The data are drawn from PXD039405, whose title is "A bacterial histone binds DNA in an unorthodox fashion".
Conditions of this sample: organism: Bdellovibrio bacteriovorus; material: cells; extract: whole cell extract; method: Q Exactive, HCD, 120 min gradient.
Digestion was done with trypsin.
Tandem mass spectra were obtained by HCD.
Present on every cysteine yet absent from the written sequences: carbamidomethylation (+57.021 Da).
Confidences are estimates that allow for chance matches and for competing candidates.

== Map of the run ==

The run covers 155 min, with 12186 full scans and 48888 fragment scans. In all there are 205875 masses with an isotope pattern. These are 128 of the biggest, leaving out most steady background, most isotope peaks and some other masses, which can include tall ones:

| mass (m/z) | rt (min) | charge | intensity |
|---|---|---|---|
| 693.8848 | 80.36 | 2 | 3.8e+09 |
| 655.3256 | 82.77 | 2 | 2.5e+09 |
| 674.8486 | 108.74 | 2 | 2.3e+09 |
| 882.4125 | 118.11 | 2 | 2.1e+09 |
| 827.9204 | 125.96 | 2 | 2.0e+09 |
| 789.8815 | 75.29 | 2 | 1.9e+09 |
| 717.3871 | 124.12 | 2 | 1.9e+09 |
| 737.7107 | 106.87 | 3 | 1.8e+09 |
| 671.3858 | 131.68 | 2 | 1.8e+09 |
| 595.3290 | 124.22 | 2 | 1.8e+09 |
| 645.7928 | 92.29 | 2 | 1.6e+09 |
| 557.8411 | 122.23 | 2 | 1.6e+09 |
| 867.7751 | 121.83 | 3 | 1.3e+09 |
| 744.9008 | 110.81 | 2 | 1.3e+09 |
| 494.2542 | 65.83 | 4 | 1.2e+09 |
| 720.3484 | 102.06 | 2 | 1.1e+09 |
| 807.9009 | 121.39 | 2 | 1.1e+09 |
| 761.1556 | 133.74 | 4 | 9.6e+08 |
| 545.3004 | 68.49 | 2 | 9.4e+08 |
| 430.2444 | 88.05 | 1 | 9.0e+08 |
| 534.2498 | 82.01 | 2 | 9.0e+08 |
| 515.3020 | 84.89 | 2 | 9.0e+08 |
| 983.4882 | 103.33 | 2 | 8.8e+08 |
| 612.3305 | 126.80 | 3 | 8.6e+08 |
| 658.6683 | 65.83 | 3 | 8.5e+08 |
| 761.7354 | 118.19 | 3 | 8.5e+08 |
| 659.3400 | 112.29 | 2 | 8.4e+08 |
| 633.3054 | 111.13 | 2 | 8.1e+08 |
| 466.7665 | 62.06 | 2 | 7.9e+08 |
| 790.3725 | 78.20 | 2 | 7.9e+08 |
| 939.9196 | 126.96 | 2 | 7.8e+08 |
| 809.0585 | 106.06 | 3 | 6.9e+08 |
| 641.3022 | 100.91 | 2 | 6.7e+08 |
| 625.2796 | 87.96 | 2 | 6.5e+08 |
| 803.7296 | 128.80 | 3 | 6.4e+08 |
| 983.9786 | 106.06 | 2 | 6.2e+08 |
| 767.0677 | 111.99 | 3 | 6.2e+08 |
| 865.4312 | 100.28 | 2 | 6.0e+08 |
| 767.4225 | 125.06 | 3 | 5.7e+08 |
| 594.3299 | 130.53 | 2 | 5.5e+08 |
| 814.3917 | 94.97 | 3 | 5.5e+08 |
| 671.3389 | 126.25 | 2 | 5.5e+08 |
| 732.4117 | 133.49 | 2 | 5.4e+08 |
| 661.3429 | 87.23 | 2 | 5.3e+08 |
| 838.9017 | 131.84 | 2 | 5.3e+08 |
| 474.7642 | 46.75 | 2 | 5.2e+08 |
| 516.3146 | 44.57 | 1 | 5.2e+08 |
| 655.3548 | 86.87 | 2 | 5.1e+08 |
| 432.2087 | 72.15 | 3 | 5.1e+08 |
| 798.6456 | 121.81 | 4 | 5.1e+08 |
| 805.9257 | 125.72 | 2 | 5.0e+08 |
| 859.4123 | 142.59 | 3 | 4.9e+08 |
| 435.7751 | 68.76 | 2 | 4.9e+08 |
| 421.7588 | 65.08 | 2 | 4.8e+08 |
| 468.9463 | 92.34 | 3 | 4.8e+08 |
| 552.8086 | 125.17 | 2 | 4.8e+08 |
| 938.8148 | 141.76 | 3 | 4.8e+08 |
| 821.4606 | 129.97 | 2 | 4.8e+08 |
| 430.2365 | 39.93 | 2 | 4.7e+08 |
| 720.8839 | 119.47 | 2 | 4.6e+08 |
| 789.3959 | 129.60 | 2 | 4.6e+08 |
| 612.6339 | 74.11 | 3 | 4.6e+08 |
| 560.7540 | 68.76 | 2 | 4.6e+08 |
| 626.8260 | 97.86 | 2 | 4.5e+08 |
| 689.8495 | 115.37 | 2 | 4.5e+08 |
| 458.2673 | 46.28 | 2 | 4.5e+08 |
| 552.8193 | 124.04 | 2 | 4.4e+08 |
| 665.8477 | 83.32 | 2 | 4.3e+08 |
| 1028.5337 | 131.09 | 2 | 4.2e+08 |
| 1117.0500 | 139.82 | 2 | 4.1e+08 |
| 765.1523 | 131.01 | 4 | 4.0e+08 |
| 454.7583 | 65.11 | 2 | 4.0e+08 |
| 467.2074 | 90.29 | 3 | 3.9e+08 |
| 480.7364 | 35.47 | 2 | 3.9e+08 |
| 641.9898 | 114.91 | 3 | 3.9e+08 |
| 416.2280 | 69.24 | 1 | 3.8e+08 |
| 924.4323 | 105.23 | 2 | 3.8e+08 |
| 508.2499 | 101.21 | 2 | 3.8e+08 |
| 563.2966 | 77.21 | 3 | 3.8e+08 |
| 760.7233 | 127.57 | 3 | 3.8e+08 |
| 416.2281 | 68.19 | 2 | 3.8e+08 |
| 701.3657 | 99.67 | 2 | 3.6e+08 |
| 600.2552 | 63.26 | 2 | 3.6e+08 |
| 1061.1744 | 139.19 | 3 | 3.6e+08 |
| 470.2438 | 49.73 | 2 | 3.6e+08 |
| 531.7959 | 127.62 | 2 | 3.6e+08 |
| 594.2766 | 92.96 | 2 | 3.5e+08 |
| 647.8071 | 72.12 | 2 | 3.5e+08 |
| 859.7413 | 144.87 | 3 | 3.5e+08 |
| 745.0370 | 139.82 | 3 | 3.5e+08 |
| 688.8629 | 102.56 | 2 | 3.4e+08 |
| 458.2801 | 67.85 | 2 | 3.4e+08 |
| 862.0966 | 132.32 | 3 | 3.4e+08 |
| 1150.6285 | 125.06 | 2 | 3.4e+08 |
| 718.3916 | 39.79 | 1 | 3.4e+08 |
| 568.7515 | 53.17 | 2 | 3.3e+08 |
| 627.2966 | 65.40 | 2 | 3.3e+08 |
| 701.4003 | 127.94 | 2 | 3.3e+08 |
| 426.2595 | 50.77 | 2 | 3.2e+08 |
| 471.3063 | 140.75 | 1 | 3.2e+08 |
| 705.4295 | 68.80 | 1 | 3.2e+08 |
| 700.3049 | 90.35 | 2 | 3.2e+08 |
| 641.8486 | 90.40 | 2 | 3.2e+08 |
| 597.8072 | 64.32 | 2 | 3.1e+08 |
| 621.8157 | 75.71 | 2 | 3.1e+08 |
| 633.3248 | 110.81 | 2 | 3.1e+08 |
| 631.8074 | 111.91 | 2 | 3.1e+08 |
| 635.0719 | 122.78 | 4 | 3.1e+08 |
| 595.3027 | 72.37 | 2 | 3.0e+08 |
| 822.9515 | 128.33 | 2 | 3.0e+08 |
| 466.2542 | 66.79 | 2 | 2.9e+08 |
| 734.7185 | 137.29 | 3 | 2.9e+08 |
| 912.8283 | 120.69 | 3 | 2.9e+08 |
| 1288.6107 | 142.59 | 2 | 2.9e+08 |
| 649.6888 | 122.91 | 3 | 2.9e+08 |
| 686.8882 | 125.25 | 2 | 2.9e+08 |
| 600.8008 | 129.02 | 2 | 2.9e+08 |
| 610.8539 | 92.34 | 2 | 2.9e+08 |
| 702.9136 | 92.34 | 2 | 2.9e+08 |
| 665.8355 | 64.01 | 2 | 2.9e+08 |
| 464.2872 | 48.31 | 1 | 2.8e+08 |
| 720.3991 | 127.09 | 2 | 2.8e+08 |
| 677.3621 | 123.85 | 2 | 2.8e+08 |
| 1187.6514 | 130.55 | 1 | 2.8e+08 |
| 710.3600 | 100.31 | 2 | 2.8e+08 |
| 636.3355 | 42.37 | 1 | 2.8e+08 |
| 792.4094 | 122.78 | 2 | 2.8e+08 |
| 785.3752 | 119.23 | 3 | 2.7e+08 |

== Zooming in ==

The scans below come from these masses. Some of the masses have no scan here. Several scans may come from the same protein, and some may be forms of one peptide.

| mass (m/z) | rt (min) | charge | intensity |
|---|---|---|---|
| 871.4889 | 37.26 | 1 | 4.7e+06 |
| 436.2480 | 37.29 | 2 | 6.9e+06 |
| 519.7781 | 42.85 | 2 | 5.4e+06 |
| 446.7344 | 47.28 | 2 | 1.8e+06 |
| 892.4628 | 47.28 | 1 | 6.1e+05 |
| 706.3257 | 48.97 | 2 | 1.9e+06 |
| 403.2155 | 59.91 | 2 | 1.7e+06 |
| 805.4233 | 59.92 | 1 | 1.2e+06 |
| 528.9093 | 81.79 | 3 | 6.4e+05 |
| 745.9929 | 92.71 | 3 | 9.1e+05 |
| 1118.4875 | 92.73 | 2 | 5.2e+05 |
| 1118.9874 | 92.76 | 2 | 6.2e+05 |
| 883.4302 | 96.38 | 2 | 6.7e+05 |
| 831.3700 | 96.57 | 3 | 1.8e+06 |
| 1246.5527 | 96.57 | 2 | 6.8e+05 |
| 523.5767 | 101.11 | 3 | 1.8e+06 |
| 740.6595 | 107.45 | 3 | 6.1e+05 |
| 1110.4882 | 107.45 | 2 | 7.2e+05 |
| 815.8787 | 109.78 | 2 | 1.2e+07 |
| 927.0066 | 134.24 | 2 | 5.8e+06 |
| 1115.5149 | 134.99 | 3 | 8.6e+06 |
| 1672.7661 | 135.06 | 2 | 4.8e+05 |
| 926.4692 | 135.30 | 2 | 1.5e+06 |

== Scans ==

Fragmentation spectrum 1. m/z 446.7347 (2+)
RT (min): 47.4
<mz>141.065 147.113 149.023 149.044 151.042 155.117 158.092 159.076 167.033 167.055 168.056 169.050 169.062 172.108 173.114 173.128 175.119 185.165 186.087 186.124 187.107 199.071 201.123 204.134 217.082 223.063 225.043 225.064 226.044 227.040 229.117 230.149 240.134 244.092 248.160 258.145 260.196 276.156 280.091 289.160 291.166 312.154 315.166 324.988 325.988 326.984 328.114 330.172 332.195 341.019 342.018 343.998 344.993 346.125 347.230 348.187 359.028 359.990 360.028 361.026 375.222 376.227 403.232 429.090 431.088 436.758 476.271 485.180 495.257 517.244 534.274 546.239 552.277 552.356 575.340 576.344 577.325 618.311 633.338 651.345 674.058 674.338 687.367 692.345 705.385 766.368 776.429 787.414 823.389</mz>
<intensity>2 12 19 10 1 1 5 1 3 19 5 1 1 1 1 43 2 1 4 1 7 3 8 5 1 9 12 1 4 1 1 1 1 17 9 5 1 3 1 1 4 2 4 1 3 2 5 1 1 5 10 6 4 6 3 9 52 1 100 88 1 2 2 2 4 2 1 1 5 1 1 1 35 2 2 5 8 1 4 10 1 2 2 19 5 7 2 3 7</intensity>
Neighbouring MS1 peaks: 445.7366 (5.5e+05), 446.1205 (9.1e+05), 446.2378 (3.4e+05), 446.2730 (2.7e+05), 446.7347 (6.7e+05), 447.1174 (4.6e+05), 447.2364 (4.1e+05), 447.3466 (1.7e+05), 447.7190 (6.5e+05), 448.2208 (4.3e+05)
Assignments: 147.113 y(1) +K, 248.160 y(2) +T, 347.230 y(3) +V, 476.271 y(4) +E, 577.325 y(5) +T, 289.160 y(5) 2+, 692.345 y(6) +D, 201.123 b(2) +SL, 546.239 b(5) +DTE, 230.149 y(2)-H2O, 674.338 y(6)-H2O, 787.414 y(7)-H2O, 173.128 a(2)
Match: SLDTEVTK - confident
Apparently also in the isolation window: AGDVGFGSGK, 2+, precursor 447.72. Ions: 204.134 y(2), 244.092 b(3), 291.166 y(3), 348.187 y(4), 495.257 y(5), 552.277 y(6), 651.345 y(7), 766.368 y(8), 823.389 y(9)

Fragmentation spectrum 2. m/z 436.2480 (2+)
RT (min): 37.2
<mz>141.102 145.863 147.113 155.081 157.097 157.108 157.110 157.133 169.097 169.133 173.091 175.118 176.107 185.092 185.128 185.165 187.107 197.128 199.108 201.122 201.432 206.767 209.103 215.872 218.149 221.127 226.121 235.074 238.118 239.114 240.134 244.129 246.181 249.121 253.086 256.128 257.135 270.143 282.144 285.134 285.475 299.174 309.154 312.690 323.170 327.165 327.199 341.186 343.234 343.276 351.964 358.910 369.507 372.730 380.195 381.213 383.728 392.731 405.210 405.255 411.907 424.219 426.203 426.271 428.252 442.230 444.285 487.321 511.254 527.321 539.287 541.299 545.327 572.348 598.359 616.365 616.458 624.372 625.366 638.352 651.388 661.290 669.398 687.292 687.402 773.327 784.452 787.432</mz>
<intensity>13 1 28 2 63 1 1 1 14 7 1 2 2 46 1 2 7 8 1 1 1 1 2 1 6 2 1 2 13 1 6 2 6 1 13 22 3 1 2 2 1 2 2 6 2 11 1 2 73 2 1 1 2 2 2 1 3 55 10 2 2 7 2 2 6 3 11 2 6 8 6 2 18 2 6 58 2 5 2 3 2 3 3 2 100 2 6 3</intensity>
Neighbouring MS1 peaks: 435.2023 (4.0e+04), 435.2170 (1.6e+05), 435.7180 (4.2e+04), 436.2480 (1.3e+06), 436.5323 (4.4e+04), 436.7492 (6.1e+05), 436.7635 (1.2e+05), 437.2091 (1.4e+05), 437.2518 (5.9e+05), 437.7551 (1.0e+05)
Assignments: 147.113 y(1) +K, 246.181 y(2) +V, 343.234 y(3) +P, 444.285 y(4) +T, 545.327 y(5) +T, 616.365 y(6) +A, 687.402 y(7) +A, 784.452 y(8) +P, 392.731 y(8) 2+, 185.092 b(2) +SP, 256.128 b(3) +A, 327.165 b(4) +A, 426.271 y(4)-H2O, 527.321 y(5)-H2O, 598.359 y(6)-H2O, 669.398 y(7)-H2O, 383.728 y(8)-H2O 2+, 238.118 b(3)-H2O, 309.154 b(4)-H2O, 511.254 b(6)-H2O, 157.097 a(2), 141.102 int. PA-CO, 155.081 int. AT-H2O, 169.097 int. PA, 169.133 int. PV-CO, 173.091 int. AT, 197.128 int. PV, 199.108 int. TP, 240.134 int. PAA, 244.129 int. AAT, 442.230 int. PAATT
Match: SPAATTPVK - confident

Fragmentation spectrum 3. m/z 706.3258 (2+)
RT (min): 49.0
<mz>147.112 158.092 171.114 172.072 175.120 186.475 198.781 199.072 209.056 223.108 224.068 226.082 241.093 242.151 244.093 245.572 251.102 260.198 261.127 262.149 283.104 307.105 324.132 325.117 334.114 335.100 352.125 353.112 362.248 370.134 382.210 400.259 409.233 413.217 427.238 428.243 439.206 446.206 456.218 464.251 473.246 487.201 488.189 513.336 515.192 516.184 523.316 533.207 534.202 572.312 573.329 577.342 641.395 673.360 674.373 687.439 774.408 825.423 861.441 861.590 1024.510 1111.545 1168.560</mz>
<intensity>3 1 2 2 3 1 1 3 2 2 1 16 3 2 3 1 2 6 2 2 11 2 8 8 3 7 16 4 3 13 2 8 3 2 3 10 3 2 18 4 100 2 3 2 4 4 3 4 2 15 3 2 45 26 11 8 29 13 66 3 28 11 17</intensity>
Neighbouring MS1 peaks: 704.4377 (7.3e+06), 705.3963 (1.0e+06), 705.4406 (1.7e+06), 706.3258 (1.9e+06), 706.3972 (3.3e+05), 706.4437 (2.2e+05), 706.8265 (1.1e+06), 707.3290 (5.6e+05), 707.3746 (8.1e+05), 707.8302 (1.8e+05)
Assignments: 175.120 y(1) +R, 262.149 y(2) +S, 473.246 y(4) +PN, 572.312 y(5) +V, 673.360 y(6) +T, 774.408 y(7) +T, 861.441 y(8) +S, 1024.510 y(9) +Y, 1111.545 y(10) +S, 1168.560 y(11) +G, 244.093 b(2) +EN, 158.092 y(1)-NH3, 456.218 y(4)-NH3, 226.082 b(2)-H2O, 283.104 b(3)-H2O, 370.134 b(4)-H2O, 533.207 b(5)-H2O, 172.072 int. NG, 223.108 int. SY-CO, 251.102 int. SY
Match: ENGSYSTTVPNSR - confident

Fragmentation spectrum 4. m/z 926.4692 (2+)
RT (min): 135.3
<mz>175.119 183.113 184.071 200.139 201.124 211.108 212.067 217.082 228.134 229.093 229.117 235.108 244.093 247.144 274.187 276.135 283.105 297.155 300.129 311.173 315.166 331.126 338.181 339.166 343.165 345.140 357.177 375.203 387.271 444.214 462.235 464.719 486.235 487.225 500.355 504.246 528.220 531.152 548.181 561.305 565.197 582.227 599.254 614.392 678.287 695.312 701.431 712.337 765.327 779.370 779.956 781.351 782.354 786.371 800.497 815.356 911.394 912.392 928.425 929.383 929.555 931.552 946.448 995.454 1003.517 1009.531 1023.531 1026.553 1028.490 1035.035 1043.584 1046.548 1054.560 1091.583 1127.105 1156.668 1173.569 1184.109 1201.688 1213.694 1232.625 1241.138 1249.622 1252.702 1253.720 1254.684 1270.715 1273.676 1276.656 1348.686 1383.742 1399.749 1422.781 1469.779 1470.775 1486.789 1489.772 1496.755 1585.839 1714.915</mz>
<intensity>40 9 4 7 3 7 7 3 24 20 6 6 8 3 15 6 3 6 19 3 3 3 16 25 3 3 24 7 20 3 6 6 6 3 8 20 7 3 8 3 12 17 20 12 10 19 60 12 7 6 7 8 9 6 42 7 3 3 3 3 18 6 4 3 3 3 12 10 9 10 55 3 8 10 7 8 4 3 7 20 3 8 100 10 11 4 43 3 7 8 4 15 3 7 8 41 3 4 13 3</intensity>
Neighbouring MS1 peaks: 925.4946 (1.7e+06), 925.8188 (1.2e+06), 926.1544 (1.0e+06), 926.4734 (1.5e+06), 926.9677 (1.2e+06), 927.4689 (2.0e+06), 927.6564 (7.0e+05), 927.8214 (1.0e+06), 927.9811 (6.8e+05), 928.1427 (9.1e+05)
Assignments: 175.119 y(1) +R, 338.181 y(2) +Y, 1023.531 y(9), 1249.622 y(11) +PE, 1348.686 y(12) +V, 229.117 b(2) +EV, 357.177 b(3) +Q, 504.246 b(4) +F, 1399.749 b(13), 211.108 b(2)-H2O, 339.166 b(3)-H2O, 486.235 b(4)-H2O, 487.225 b(4)-NH3, 1496.755 b(14)-H2O, 201.124 a(2), 375.203 int. VQF
Match: EVQFVPEPLAAAFDYR - confident

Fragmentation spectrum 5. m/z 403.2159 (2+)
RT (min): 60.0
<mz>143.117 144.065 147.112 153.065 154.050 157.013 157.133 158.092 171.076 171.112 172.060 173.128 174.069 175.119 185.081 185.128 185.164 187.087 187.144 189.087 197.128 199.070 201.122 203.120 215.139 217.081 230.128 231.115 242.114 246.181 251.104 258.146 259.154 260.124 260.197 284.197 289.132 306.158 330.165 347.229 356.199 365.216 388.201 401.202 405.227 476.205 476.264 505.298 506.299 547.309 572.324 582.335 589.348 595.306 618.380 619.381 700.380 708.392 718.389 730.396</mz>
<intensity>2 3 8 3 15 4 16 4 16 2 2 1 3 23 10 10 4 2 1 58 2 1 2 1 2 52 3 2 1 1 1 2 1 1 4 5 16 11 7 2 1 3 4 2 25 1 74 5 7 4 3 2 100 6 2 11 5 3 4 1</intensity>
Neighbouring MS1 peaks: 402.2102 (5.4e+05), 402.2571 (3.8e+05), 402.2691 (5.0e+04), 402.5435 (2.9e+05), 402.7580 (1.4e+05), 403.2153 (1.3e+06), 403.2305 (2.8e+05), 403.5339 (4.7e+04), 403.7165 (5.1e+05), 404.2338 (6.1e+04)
Assignments: 175.119 y(1) +R, 306.158 y(2) +M, 405.227 y(3) +V, 476.264 y(4) +A, 589.348 y(5) +L, 718.389 y(6) +E, 217.081 b(2) +SE, 330.165 b(3) +L, 401.202 b(4) +A, 158.092 y(1)-NH3, 289.132 y(2)-NH3, 388.201 y(3)-NH3, 572.324 y(5)-NH3, 700.380 y(6)-H2O, 199.070 b(2)-H2O, 189.087 a(2), 143.117 int. AV-CO, 157.133 int. LA-CO, 171.112 int. AV, 185.128 int. LA, 203.120 int. VM-CO, 231.115 int. VM, 284.197 int. LAV
Match: SELAVMR - confident

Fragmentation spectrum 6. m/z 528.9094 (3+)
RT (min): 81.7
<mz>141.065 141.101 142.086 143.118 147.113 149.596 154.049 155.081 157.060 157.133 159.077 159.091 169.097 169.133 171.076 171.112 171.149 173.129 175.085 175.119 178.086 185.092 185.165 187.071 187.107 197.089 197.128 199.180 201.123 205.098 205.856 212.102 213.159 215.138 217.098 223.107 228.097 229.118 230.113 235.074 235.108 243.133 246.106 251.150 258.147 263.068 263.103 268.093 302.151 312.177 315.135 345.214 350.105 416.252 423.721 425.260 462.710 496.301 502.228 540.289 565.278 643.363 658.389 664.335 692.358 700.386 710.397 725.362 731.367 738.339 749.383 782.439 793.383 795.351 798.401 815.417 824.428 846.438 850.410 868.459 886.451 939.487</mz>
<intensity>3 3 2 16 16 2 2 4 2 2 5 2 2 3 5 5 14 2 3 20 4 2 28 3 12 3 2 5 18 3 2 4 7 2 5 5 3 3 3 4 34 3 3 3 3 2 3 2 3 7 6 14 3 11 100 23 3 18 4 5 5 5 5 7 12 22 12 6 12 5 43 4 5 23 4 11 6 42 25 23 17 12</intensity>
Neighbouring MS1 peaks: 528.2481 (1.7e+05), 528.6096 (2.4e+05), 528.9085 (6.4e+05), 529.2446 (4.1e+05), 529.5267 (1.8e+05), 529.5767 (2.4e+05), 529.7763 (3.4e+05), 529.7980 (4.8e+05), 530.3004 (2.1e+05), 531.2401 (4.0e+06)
Assignments: 175.119 y(1) +R, 312.177 y(2) +H, 425.260 y(3) +L, 496.301 y(4) +A, 643.363 y(5) +F, 700.386 y(6) +G, 815.417 y(7) +D, 886.451 y(8) +A, 223.107 a(2)
Match: YSM[+15.9949]DSVADGFALHR - confident

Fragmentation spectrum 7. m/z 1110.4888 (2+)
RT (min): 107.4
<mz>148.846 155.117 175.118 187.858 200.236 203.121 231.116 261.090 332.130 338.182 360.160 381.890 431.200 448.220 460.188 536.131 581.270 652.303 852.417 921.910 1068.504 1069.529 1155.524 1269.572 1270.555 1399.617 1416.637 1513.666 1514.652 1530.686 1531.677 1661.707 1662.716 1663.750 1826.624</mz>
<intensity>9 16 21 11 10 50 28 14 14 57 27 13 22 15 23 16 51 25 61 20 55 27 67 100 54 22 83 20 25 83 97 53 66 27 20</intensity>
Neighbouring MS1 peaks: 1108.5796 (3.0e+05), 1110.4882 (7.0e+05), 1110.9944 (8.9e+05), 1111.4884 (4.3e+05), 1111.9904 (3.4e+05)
Assignments: 175.118 y(1) +R, 338.182 y(2) +Y, 581.270 y(4) +NE, 652.303 y(5) +A, 852.417 y(7) +SL, 1068.504 y(9) +SE, 1155.524 y(10) +S, 1269.572 y(11) +N, 1416.637 y(12) +F, 1530.686 y(13) +N, 1661.707 y(14) +M, 231.116 b(2) +VM, 360.160 b(3) +E, 431.200 b(4) +A, 1399.617 y(12)-NH3, 1513.666 y(13)-NH3, 921.910 y(16)-H2O 2+, 203.121 a(2), 261.090 int. ME, 460.188 int. MEAQ, 1531.677 y(13) 13C, 1662.716 y(14) 13C
Match: VMEAQMNFNSSESLANEYR - confident

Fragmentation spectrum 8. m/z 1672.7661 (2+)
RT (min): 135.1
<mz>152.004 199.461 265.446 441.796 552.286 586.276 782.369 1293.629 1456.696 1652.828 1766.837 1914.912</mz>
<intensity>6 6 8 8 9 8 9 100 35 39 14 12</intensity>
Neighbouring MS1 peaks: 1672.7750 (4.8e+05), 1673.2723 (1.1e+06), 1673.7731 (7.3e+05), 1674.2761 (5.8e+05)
Assignments: 552.286 y(4), 782.369 y(6) +TE, 1293.629 y(11), 1456.696 y(12) +Y, 1652.828 y(14) +PV, 1766.837 y(15) +N
Match: LTNEFFDYADTNFNPVYPATELTENQYK - possible

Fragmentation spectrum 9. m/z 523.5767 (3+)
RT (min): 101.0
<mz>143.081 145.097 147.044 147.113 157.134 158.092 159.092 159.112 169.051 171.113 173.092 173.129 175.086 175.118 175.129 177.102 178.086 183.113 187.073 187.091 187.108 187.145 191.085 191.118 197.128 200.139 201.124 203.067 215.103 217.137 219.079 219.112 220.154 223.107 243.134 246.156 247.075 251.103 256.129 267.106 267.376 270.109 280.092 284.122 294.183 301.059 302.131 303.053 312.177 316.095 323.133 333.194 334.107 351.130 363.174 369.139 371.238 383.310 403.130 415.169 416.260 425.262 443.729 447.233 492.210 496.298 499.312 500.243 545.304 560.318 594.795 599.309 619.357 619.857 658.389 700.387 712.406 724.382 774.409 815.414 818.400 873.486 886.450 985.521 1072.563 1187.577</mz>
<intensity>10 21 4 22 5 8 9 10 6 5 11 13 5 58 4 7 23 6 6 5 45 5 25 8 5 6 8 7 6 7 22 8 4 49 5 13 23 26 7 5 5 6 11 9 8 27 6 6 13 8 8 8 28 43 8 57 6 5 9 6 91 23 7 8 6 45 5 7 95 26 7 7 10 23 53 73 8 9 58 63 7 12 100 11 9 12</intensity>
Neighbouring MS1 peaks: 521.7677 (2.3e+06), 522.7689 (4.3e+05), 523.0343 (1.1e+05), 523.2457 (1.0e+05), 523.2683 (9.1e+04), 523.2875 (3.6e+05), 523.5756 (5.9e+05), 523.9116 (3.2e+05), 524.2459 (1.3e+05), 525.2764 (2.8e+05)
Relative to scan 6, this peptide measures about 16.00 Da lighter. The peaks in common include scan 6's y(1), y(2), y(3), y(4), y(6), y(7) and y(8).
Assignments: 175.118 y(1) +R, 312.177 y(2) +H, 425.262 y(3) +L, 496.298 y(4) +A, 700.387 y(6) +GF, 815.414 y(7) +D, 886.450 y(8) +A, 443.729 y(8) 2+, 985.521 y(9) +V, 1187.577 y(11) +DS, 251.103 b(2) +YS, 158.092 y(1)-NH3, 223.107 a(2), 284.122 int. DSV-H2O, 302.131 int. DSV, 316.095 int. SMD-H2O, 334.107 int. SMD
Match: YSMDSVADGFALHR - confident

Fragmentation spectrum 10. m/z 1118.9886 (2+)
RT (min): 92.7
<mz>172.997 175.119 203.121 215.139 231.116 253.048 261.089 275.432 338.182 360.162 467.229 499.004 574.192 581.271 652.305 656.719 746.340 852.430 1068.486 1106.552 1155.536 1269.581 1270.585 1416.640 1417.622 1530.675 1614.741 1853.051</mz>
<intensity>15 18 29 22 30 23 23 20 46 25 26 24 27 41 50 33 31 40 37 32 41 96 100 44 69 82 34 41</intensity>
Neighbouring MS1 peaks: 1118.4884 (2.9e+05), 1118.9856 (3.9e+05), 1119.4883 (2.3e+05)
Assignments: 175.119 y(1) +R, 338.182 y(2) +Y, 467.229 y(3) +E, 581.271 y(4) +N, 652.305 y(5) +A, 852.430 y(7) +SL, 1068.486 y(9) +SE, 1155.536 y(10) +S, 1269.581 y(11) +N, 1416.640 y(12) +F, 1530.675 y(13) +N, 231.116 b(2) +VM, 360.162 b(3) +E, 203.121 a(2), 261.089 int. ME, 1270.585 y(11) 13C
Match: VMEAQM[+15.9949]NFNSSESLANEYR as its M+1 isotope - confident

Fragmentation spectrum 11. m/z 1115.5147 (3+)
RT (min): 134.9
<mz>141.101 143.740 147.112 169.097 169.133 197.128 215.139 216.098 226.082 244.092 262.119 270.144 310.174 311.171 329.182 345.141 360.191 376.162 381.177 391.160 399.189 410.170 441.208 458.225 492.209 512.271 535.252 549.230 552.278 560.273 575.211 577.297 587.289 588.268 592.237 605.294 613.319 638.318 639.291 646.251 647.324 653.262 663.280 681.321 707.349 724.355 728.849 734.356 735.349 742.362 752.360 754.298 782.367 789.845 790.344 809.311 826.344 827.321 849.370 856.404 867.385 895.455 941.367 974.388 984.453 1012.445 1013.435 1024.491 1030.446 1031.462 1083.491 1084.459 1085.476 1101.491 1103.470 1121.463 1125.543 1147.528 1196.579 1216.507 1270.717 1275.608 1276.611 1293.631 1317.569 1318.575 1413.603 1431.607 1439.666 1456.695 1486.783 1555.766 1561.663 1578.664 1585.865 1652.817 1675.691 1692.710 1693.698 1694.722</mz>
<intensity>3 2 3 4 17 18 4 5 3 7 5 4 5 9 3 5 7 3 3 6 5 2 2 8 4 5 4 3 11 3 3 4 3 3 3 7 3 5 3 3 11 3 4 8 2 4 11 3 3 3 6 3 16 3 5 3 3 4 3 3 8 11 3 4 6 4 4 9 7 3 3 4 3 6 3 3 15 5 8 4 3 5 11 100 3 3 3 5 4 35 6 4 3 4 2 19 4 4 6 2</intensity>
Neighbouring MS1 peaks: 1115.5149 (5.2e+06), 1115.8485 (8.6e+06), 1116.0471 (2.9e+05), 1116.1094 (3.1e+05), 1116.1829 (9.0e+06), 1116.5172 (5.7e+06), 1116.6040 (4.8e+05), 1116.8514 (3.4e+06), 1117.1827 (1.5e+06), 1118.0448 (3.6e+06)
Assignments: 147.112 y(1) +K, 310.174 y(2) +Y, 552.278 y(4) +NQ, 681.321 y(5) +E, 782.367 y(6) +T, 895.455 y(7) +L, 1024.491 y(8) +E, 1125.543 y(9) +T, 1196.579 y(10) +A, 1293.631 y(11) +P, 647.324 y(11) 2+, 1456.695 y(12) +Y, 728.849 y(12) 2+, 1555.766 y(13) +V, 1652.817 y(14) +P, 215.139 b(2) +LT, 329.182 b(3) +N, 458.225 b(4) +E, 605.294 b(5) +F, 752.360 b(6) +F, 867.385 b(7) +D, 1030.446 b(8) +Y, 1101.491 b(9) +A, 1216.507 b(10) +D, 1317.569 b(11) +T, 1431.607 b(12) +N, 1578.664 b(13) +F, 1692.710 b(14) +N, 535.252 y(4)-NH3, 1275.608 y(11)-H2O, 1276.611 y(11)-NH3, 638.318 y(11)-H2O 2+, 1439.666 y(12)-NH3, 197.128 b(2)-H2O, 311.171 b(3)-H2O, 587.289 b(5)-H2O, 588.268 b(5)-NH3, 734.356 b(6)-H2O, 849.370 b(7)-H2O, 1012.445 b(8)-H2O, 1013.435 b(8)-NH3, 1083.491 b(9)-H2O, 1084.459 b(9)-NH3, 1413.603 b(12)-H2O, 1561.663 b(13)-NH3, 1675.691 b(14)-NH3, 577.297 a(5), 141.101 int. PA-CO, 169.097 int. PA, 216.098 int. TN, 226.082 int. NE-H2O, 244.092 int. NE, 262.119 int. NF, 270.144 int. PAT, 345.141 int. TNE, 360.191 int. PVY, 376.162 int. NFN, 391.160 int. NEF, 399.189 int. PATE, 410.170 int. FFD, 492.209 int. TNEF, 512.271 int. PATEL, 613.319 int. PATELT, 1318.575 b(11) 13C
Match: LTNEFFDYADTNFNPVYPATELTENQYK - confident

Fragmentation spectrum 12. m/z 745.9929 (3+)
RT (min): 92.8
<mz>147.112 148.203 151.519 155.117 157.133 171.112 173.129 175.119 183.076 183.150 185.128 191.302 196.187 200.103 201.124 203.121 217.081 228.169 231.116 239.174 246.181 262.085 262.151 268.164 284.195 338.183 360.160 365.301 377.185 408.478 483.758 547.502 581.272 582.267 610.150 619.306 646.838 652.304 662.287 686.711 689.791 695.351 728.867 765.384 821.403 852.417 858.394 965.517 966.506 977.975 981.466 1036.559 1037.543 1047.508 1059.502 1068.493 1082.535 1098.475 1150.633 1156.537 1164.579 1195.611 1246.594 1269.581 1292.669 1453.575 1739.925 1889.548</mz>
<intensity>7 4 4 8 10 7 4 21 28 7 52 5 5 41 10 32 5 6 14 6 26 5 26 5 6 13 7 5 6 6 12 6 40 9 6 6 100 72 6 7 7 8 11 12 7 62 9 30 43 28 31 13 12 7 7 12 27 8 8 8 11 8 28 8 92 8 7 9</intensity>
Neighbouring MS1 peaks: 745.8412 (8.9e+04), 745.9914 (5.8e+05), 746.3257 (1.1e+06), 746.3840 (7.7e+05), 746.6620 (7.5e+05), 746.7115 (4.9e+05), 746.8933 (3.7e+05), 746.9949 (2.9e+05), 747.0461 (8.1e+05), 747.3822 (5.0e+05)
Compared with scan 7, this peptide measures about 15.99 Da heavier. Recurring here: scan 7's b(3), y(1), y(2), y(4), y(5), y(7), y(9) and y(11).
Assignments: 175.119 y(1) +R, 338.183 y(2) +Y, 581.272 y(4) +NE, 652.304 y(5) +A, 765.384 y(6) +L, 852.417 y(7) +S, 981.466 y(8) +E, 1068.493 y(9) +S, 1269.581 y(11) +NS, 231.116 b(2) +VM, 360.160 b(3) +E, 1453.575 b(13)-H2O, 203.121 a(2)
Match: VMEAQM[+15.9949]NFNSSESLANEYR - confident

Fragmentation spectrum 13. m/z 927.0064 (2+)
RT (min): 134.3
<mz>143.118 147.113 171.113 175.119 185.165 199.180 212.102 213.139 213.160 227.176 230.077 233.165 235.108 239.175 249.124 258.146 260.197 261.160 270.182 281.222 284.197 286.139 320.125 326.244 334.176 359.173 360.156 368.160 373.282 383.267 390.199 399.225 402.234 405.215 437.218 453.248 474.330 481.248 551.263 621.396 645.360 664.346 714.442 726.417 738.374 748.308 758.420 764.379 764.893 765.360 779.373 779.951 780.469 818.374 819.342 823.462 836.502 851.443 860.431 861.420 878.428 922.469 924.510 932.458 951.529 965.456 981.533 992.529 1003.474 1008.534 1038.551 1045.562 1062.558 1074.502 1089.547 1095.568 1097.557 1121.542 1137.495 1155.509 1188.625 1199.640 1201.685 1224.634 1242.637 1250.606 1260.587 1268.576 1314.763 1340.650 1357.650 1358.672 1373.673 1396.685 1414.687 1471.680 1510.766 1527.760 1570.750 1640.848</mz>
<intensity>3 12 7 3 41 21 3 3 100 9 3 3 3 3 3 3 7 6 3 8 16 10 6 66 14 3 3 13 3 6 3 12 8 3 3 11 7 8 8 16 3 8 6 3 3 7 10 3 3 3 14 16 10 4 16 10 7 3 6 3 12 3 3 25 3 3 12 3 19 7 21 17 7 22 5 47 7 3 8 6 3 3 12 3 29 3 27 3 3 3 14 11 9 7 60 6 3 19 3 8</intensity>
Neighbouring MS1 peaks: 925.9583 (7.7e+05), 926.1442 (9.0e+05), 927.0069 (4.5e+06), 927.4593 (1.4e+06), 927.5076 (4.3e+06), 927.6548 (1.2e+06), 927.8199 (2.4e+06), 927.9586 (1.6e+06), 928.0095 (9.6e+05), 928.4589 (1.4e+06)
Assignments: 147.113 y(1) +K, 260.197 y(2) +I, 373.282 y(3) +L, 474.330 y(4) +T, 621.396 y(5) +F, 823.462 y(7) +SD, 924.510 y(8) +T, 981.533 y(9) +G, 1038.551 y(10) +G, 1095.568 y(11) +G, 1242.637 y(12) +F, 1357.650 y(13) +D, 1414.687 y(14) +G, 1527.760 y(15) +I, 764.379 y(15) 2+, 1640.848 y(16) +L, 213.160 b(2) +IV, 326.244 b(3) +L, 1224.634 y(12)-H2O, 1340.650 y(13)-NH3, 1396.685 y(14)-H2O, 185.165 a(2), 199.180 int. LI-CO, 227.176 int. LI, 249.124 int. FT, 284.197 int. LIG, 286.139 int. IGD, 320.125 int. GDF, 383.267 int. VLIG, 399.225 int. LIGD
Match: IVLIGDFGGGTSDFTLIK - confident
Apparently also in the isolation window: IGYFIWAALANDEDQK, 2+, precursor 927.46. Ions: 171.113 b(2), 334.176 b(3), 390.199 y(3), 481.248 b(4), 748.308 y(6), 819.342 y(7), 851.443 b(7), 1003.474 y(9), 1074.502 y(10), 1260.587 y(11), 1373.673 y(12)

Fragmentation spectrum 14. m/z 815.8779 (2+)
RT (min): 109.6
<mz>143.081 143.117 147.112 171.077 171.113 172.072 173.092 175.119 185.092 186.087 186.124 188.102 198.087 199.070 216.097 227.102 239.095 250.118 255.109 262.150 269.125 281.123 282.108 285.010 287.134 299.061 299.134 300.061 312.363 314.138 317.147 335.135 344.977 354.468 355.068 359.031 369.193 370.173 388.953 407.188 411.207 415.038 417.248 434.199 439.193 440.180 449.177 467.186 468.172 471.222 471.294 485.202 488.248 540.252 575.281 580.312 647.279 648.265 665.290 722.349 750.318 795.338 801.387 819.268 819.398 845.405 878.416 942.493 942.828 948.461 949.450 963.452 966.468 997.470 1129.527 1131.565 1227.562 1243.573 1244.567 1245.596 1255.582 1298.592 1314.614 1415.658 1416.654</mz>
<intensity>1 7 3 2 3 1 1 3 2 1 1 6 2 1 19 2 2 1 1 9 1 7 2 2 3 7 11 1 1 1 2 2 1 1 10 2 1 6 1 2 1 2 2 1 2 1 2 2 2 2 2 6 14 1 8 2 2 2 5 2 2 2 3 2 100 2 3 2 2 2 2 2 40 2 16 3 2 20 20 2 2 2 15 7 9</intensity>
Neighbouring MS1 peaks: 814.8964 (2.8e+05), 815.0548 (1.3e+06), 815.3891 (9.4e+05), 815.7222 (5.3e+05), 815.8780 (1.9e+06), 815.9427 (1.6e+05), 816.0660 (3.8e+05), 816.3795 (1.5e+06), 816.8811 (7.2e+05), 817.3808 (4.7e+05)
Assignments: 175.119 y(1) +R, 262.150 y(2) +S, 488.248 y(4) +PE, 575.281 y(5) +S, 722.349 y(6) +F, 819.398 y(7) +P, 966.468 y(8) +F, 1129.527 y(9) +Y, 1243.573 y(10) +N, 1314.614 y(11) +A, 1415.658 y(12) +T, 216.097 b(2) +NT, 317.147 b(3) +T, 665.290 b(6) +ANY, 471.222 y(4)-NH3, 801.387 y(7)-H2O, 948.461 y(8)-H2O, 949.450 y(8)-NH3, 198.087 b(2)-H2O, 199.070 b(2)-NH3, 299.134 b(3)-H2O, 370.173 b(4)-H2O, 485.202 b(5)-NH3, 647.279 b(6)-H2O, 648.265 b(6)-NH3, 795.338 b(7)-NH3, 188.102 a(2), 173.092 int. TA, 185.092 int. SP, 186.087 int. AN, 227.102 int. PE, 269.125 int. TAN-H2O, 287.134 int. TAN, 1244.567 y(10) 13C, 1416.654 y(12) 13C
Match: NTTANYFPFSPESR - confident

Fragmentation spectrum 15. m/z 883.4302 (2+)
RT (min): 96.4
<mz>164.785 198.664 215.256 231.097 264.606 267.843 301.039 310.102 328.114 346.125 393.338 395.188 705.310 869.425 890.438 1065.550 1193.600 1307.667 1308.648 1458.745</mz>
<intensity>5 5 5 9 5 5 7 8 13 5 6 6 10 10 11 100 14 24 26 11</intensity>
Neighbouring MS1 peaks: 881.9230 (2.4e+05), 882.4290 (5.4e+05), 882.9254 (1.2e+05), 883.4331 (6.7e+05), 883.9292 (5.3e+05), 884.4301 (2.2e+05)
Assignments: 869.425 y(7), 1065.550 y(9) +PV, 1193.600 y(11) +GA, 1307.667 y(12) +N, 346.125 b(3) +EES, 328.114 b(3)-H2O, 231.097 a(2), 705.310 int. PVTEYD
Match: EESINGAPVTEYDLTK - probable

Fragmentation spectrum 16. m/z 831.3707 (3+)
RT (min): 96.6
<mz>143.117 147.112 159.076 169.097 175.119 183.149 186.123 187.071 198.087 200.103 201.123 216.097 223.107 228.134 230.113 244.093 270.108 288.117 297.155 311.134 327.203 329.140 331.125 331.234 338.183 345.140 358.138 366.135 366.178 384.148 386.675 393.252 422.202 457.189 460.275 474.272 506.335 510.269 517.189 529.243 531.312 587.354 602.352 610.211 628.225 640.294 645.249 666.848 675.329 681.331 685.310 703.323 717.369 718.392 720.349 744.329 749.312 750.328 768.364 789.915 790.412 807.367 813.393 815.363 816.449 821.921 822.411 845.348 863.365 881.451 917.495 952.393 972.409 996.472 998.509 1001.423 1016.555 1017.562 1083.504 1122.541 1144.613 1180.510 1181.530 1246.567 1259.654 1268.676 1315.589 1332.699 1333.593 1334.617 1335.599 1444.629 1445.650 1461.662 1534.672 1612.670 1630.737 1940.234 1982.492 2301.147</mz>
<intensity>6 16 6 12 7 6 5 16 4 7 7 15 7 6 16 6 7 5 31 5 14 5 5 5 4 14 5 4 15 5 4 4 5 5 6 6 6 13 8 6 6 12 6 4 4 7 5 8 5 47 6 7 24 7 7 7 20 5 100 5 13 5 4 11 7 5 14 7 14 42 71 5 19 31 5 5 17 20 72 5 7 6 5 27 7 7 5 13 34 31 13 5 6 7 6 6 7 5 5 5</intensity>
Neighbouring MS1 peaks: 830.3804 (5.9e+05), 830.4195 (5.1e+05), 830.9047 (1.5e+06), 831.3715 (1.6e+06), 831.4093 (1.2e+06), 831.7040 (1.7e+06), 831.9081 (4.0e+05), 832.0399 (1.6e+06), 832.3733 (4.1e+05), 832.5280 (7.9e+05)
Assignments: 175.119 y(1) +R, 338.183 y(2) +Y, 510.269 y(4) +AT, 681.331 y(6) +GN, 768.364 y(7) +S, 881.451 y(8) +I, 996.472 y(9) +D, 1083.504 y(10) +S, 1246.567 y(11) +Y, 1333.593 y(12) +S, 1461.662 y(13) +Q, 230.113 b(2) +TQ, 345.140 b(3) +D, 703.323 b(7), 863.365 b(8) +C, 422.202 y(3)-NH3, 1315.589 y(12)-H2O, 1444.629 y(13)-NH3, 685.310 b(7)-H2O, 845.348 b(8)-H2O, 675.329 a(7), 297.155 int. PAQ, 457.189 int. CPAQ
Match: TQDASSLCPAQSYSDISGNATYR - confident

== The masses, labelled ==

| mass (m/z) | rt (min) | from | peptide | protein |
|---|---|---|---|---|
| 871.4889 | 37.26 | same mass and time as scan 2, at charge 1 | SPAATTPVK | Uncharacterized protein (Q6MGZ3) |
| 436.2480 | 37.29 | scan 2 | SPAATTPVK | Uncharacterized protein (Q6MGZ3) |
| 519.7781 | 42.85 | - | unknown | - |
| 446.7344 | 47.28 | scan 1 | SLDTEVTK | hsp |
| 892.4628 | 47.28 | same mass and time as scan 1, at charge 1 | SLDTEVTK | hsp |
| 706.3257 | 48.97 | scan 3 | ENGSYSTTVPNSR | Uncharacterized protein (Q6MGZ3) |
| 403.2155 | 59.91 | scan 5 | SELAVMR | Uncharacterized protein (Q6MGZ3) |
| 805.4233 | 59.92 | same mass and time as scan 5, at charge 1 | SELAVMR | Uncharacterized protein (Q6MGZ3) |
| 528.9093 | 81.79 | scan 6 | YSM[+15.9949]DSVADGFALHR | hsp |
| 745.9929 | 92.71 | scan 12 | VMEAQM[+15.9949]NFNSSESLANEYR | Uncharacterized protein (Q6MGZ3) |
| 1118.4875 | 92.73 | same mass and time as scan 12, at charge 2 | VMEAQM[+15.9949]NFNSSESLANEYR | Uncharacterized protein (Q6MGZ3) |
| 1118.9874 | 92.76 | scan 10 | VMEAQM[+15.9949]NFNSSESLANEYR as its M+1 isotope | Uncharacterized protein (Q6MGZ3) |
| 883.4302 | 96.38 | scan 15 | EESINGAPVTEYDLTK | Uncharacterized protein (Q6MGZ3) |
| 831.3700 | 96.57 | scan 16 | TQDASSLCPAQSYSDISGNATYR | Uncharacterized protein (Q6MGZ3) |
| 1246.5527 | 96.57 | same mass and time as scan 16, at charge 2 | TQDASSLCPAQSYSDISGNATYR | Uncharacterized protein (Q6MGZ3) |
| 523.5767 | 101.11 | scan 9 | YSMDSVADGFALHR | hsp |
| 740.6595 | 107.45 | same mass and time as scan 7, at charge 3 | VMEAQMNFNSSESLANEYR | Uncharacterized protein (Q6MGZ3) |
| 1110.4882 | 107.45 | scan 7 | VMEAQMNFNSSESLANEYR | Uncharacterized protein (Q6MGZ3) |
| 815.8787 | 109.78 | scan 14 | NTTANYFPFSPESR | Uncharacterized protein (Q6MGZ3) |
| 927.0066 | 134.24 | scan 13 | IVLIGDFGGGTSDFTLIK | hsp |
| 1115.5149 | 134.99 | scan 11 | LTNEFFDYADTNFNPVYPATELTENQYK | Uncharacterized protein (Q6MGZ3) |
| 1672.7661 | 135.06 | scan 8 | LTNEFFDYADTNFNPVYPATELTENQYK (uncertain) | Uncharacterized protein (Q6MGZ3), if the peptide is right |
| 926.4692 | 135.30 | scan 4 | EVQFVPEPLAAAFDYR | hsp |

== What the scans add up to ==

- Scans 1, 4, 6, 9 and 13: 4 peptides of Molecular chaperone, Hsp70 family (hsp, Q6MI83). These scans cover residues 116-123, 132-145, 157-172 and 180-197 of its 429 residues.
- Scans 2, 3, 5, 7, 10, 11, 12, 14, 15 and 16: 8 peptides of Uncharacterized protein (Bd3772, Q6MGZ3). These scans cover residues 132-159, 219-251, 276-284, 341-370, 398-413 and 418-430 of its 441 residues. Scan 8 may belong here too.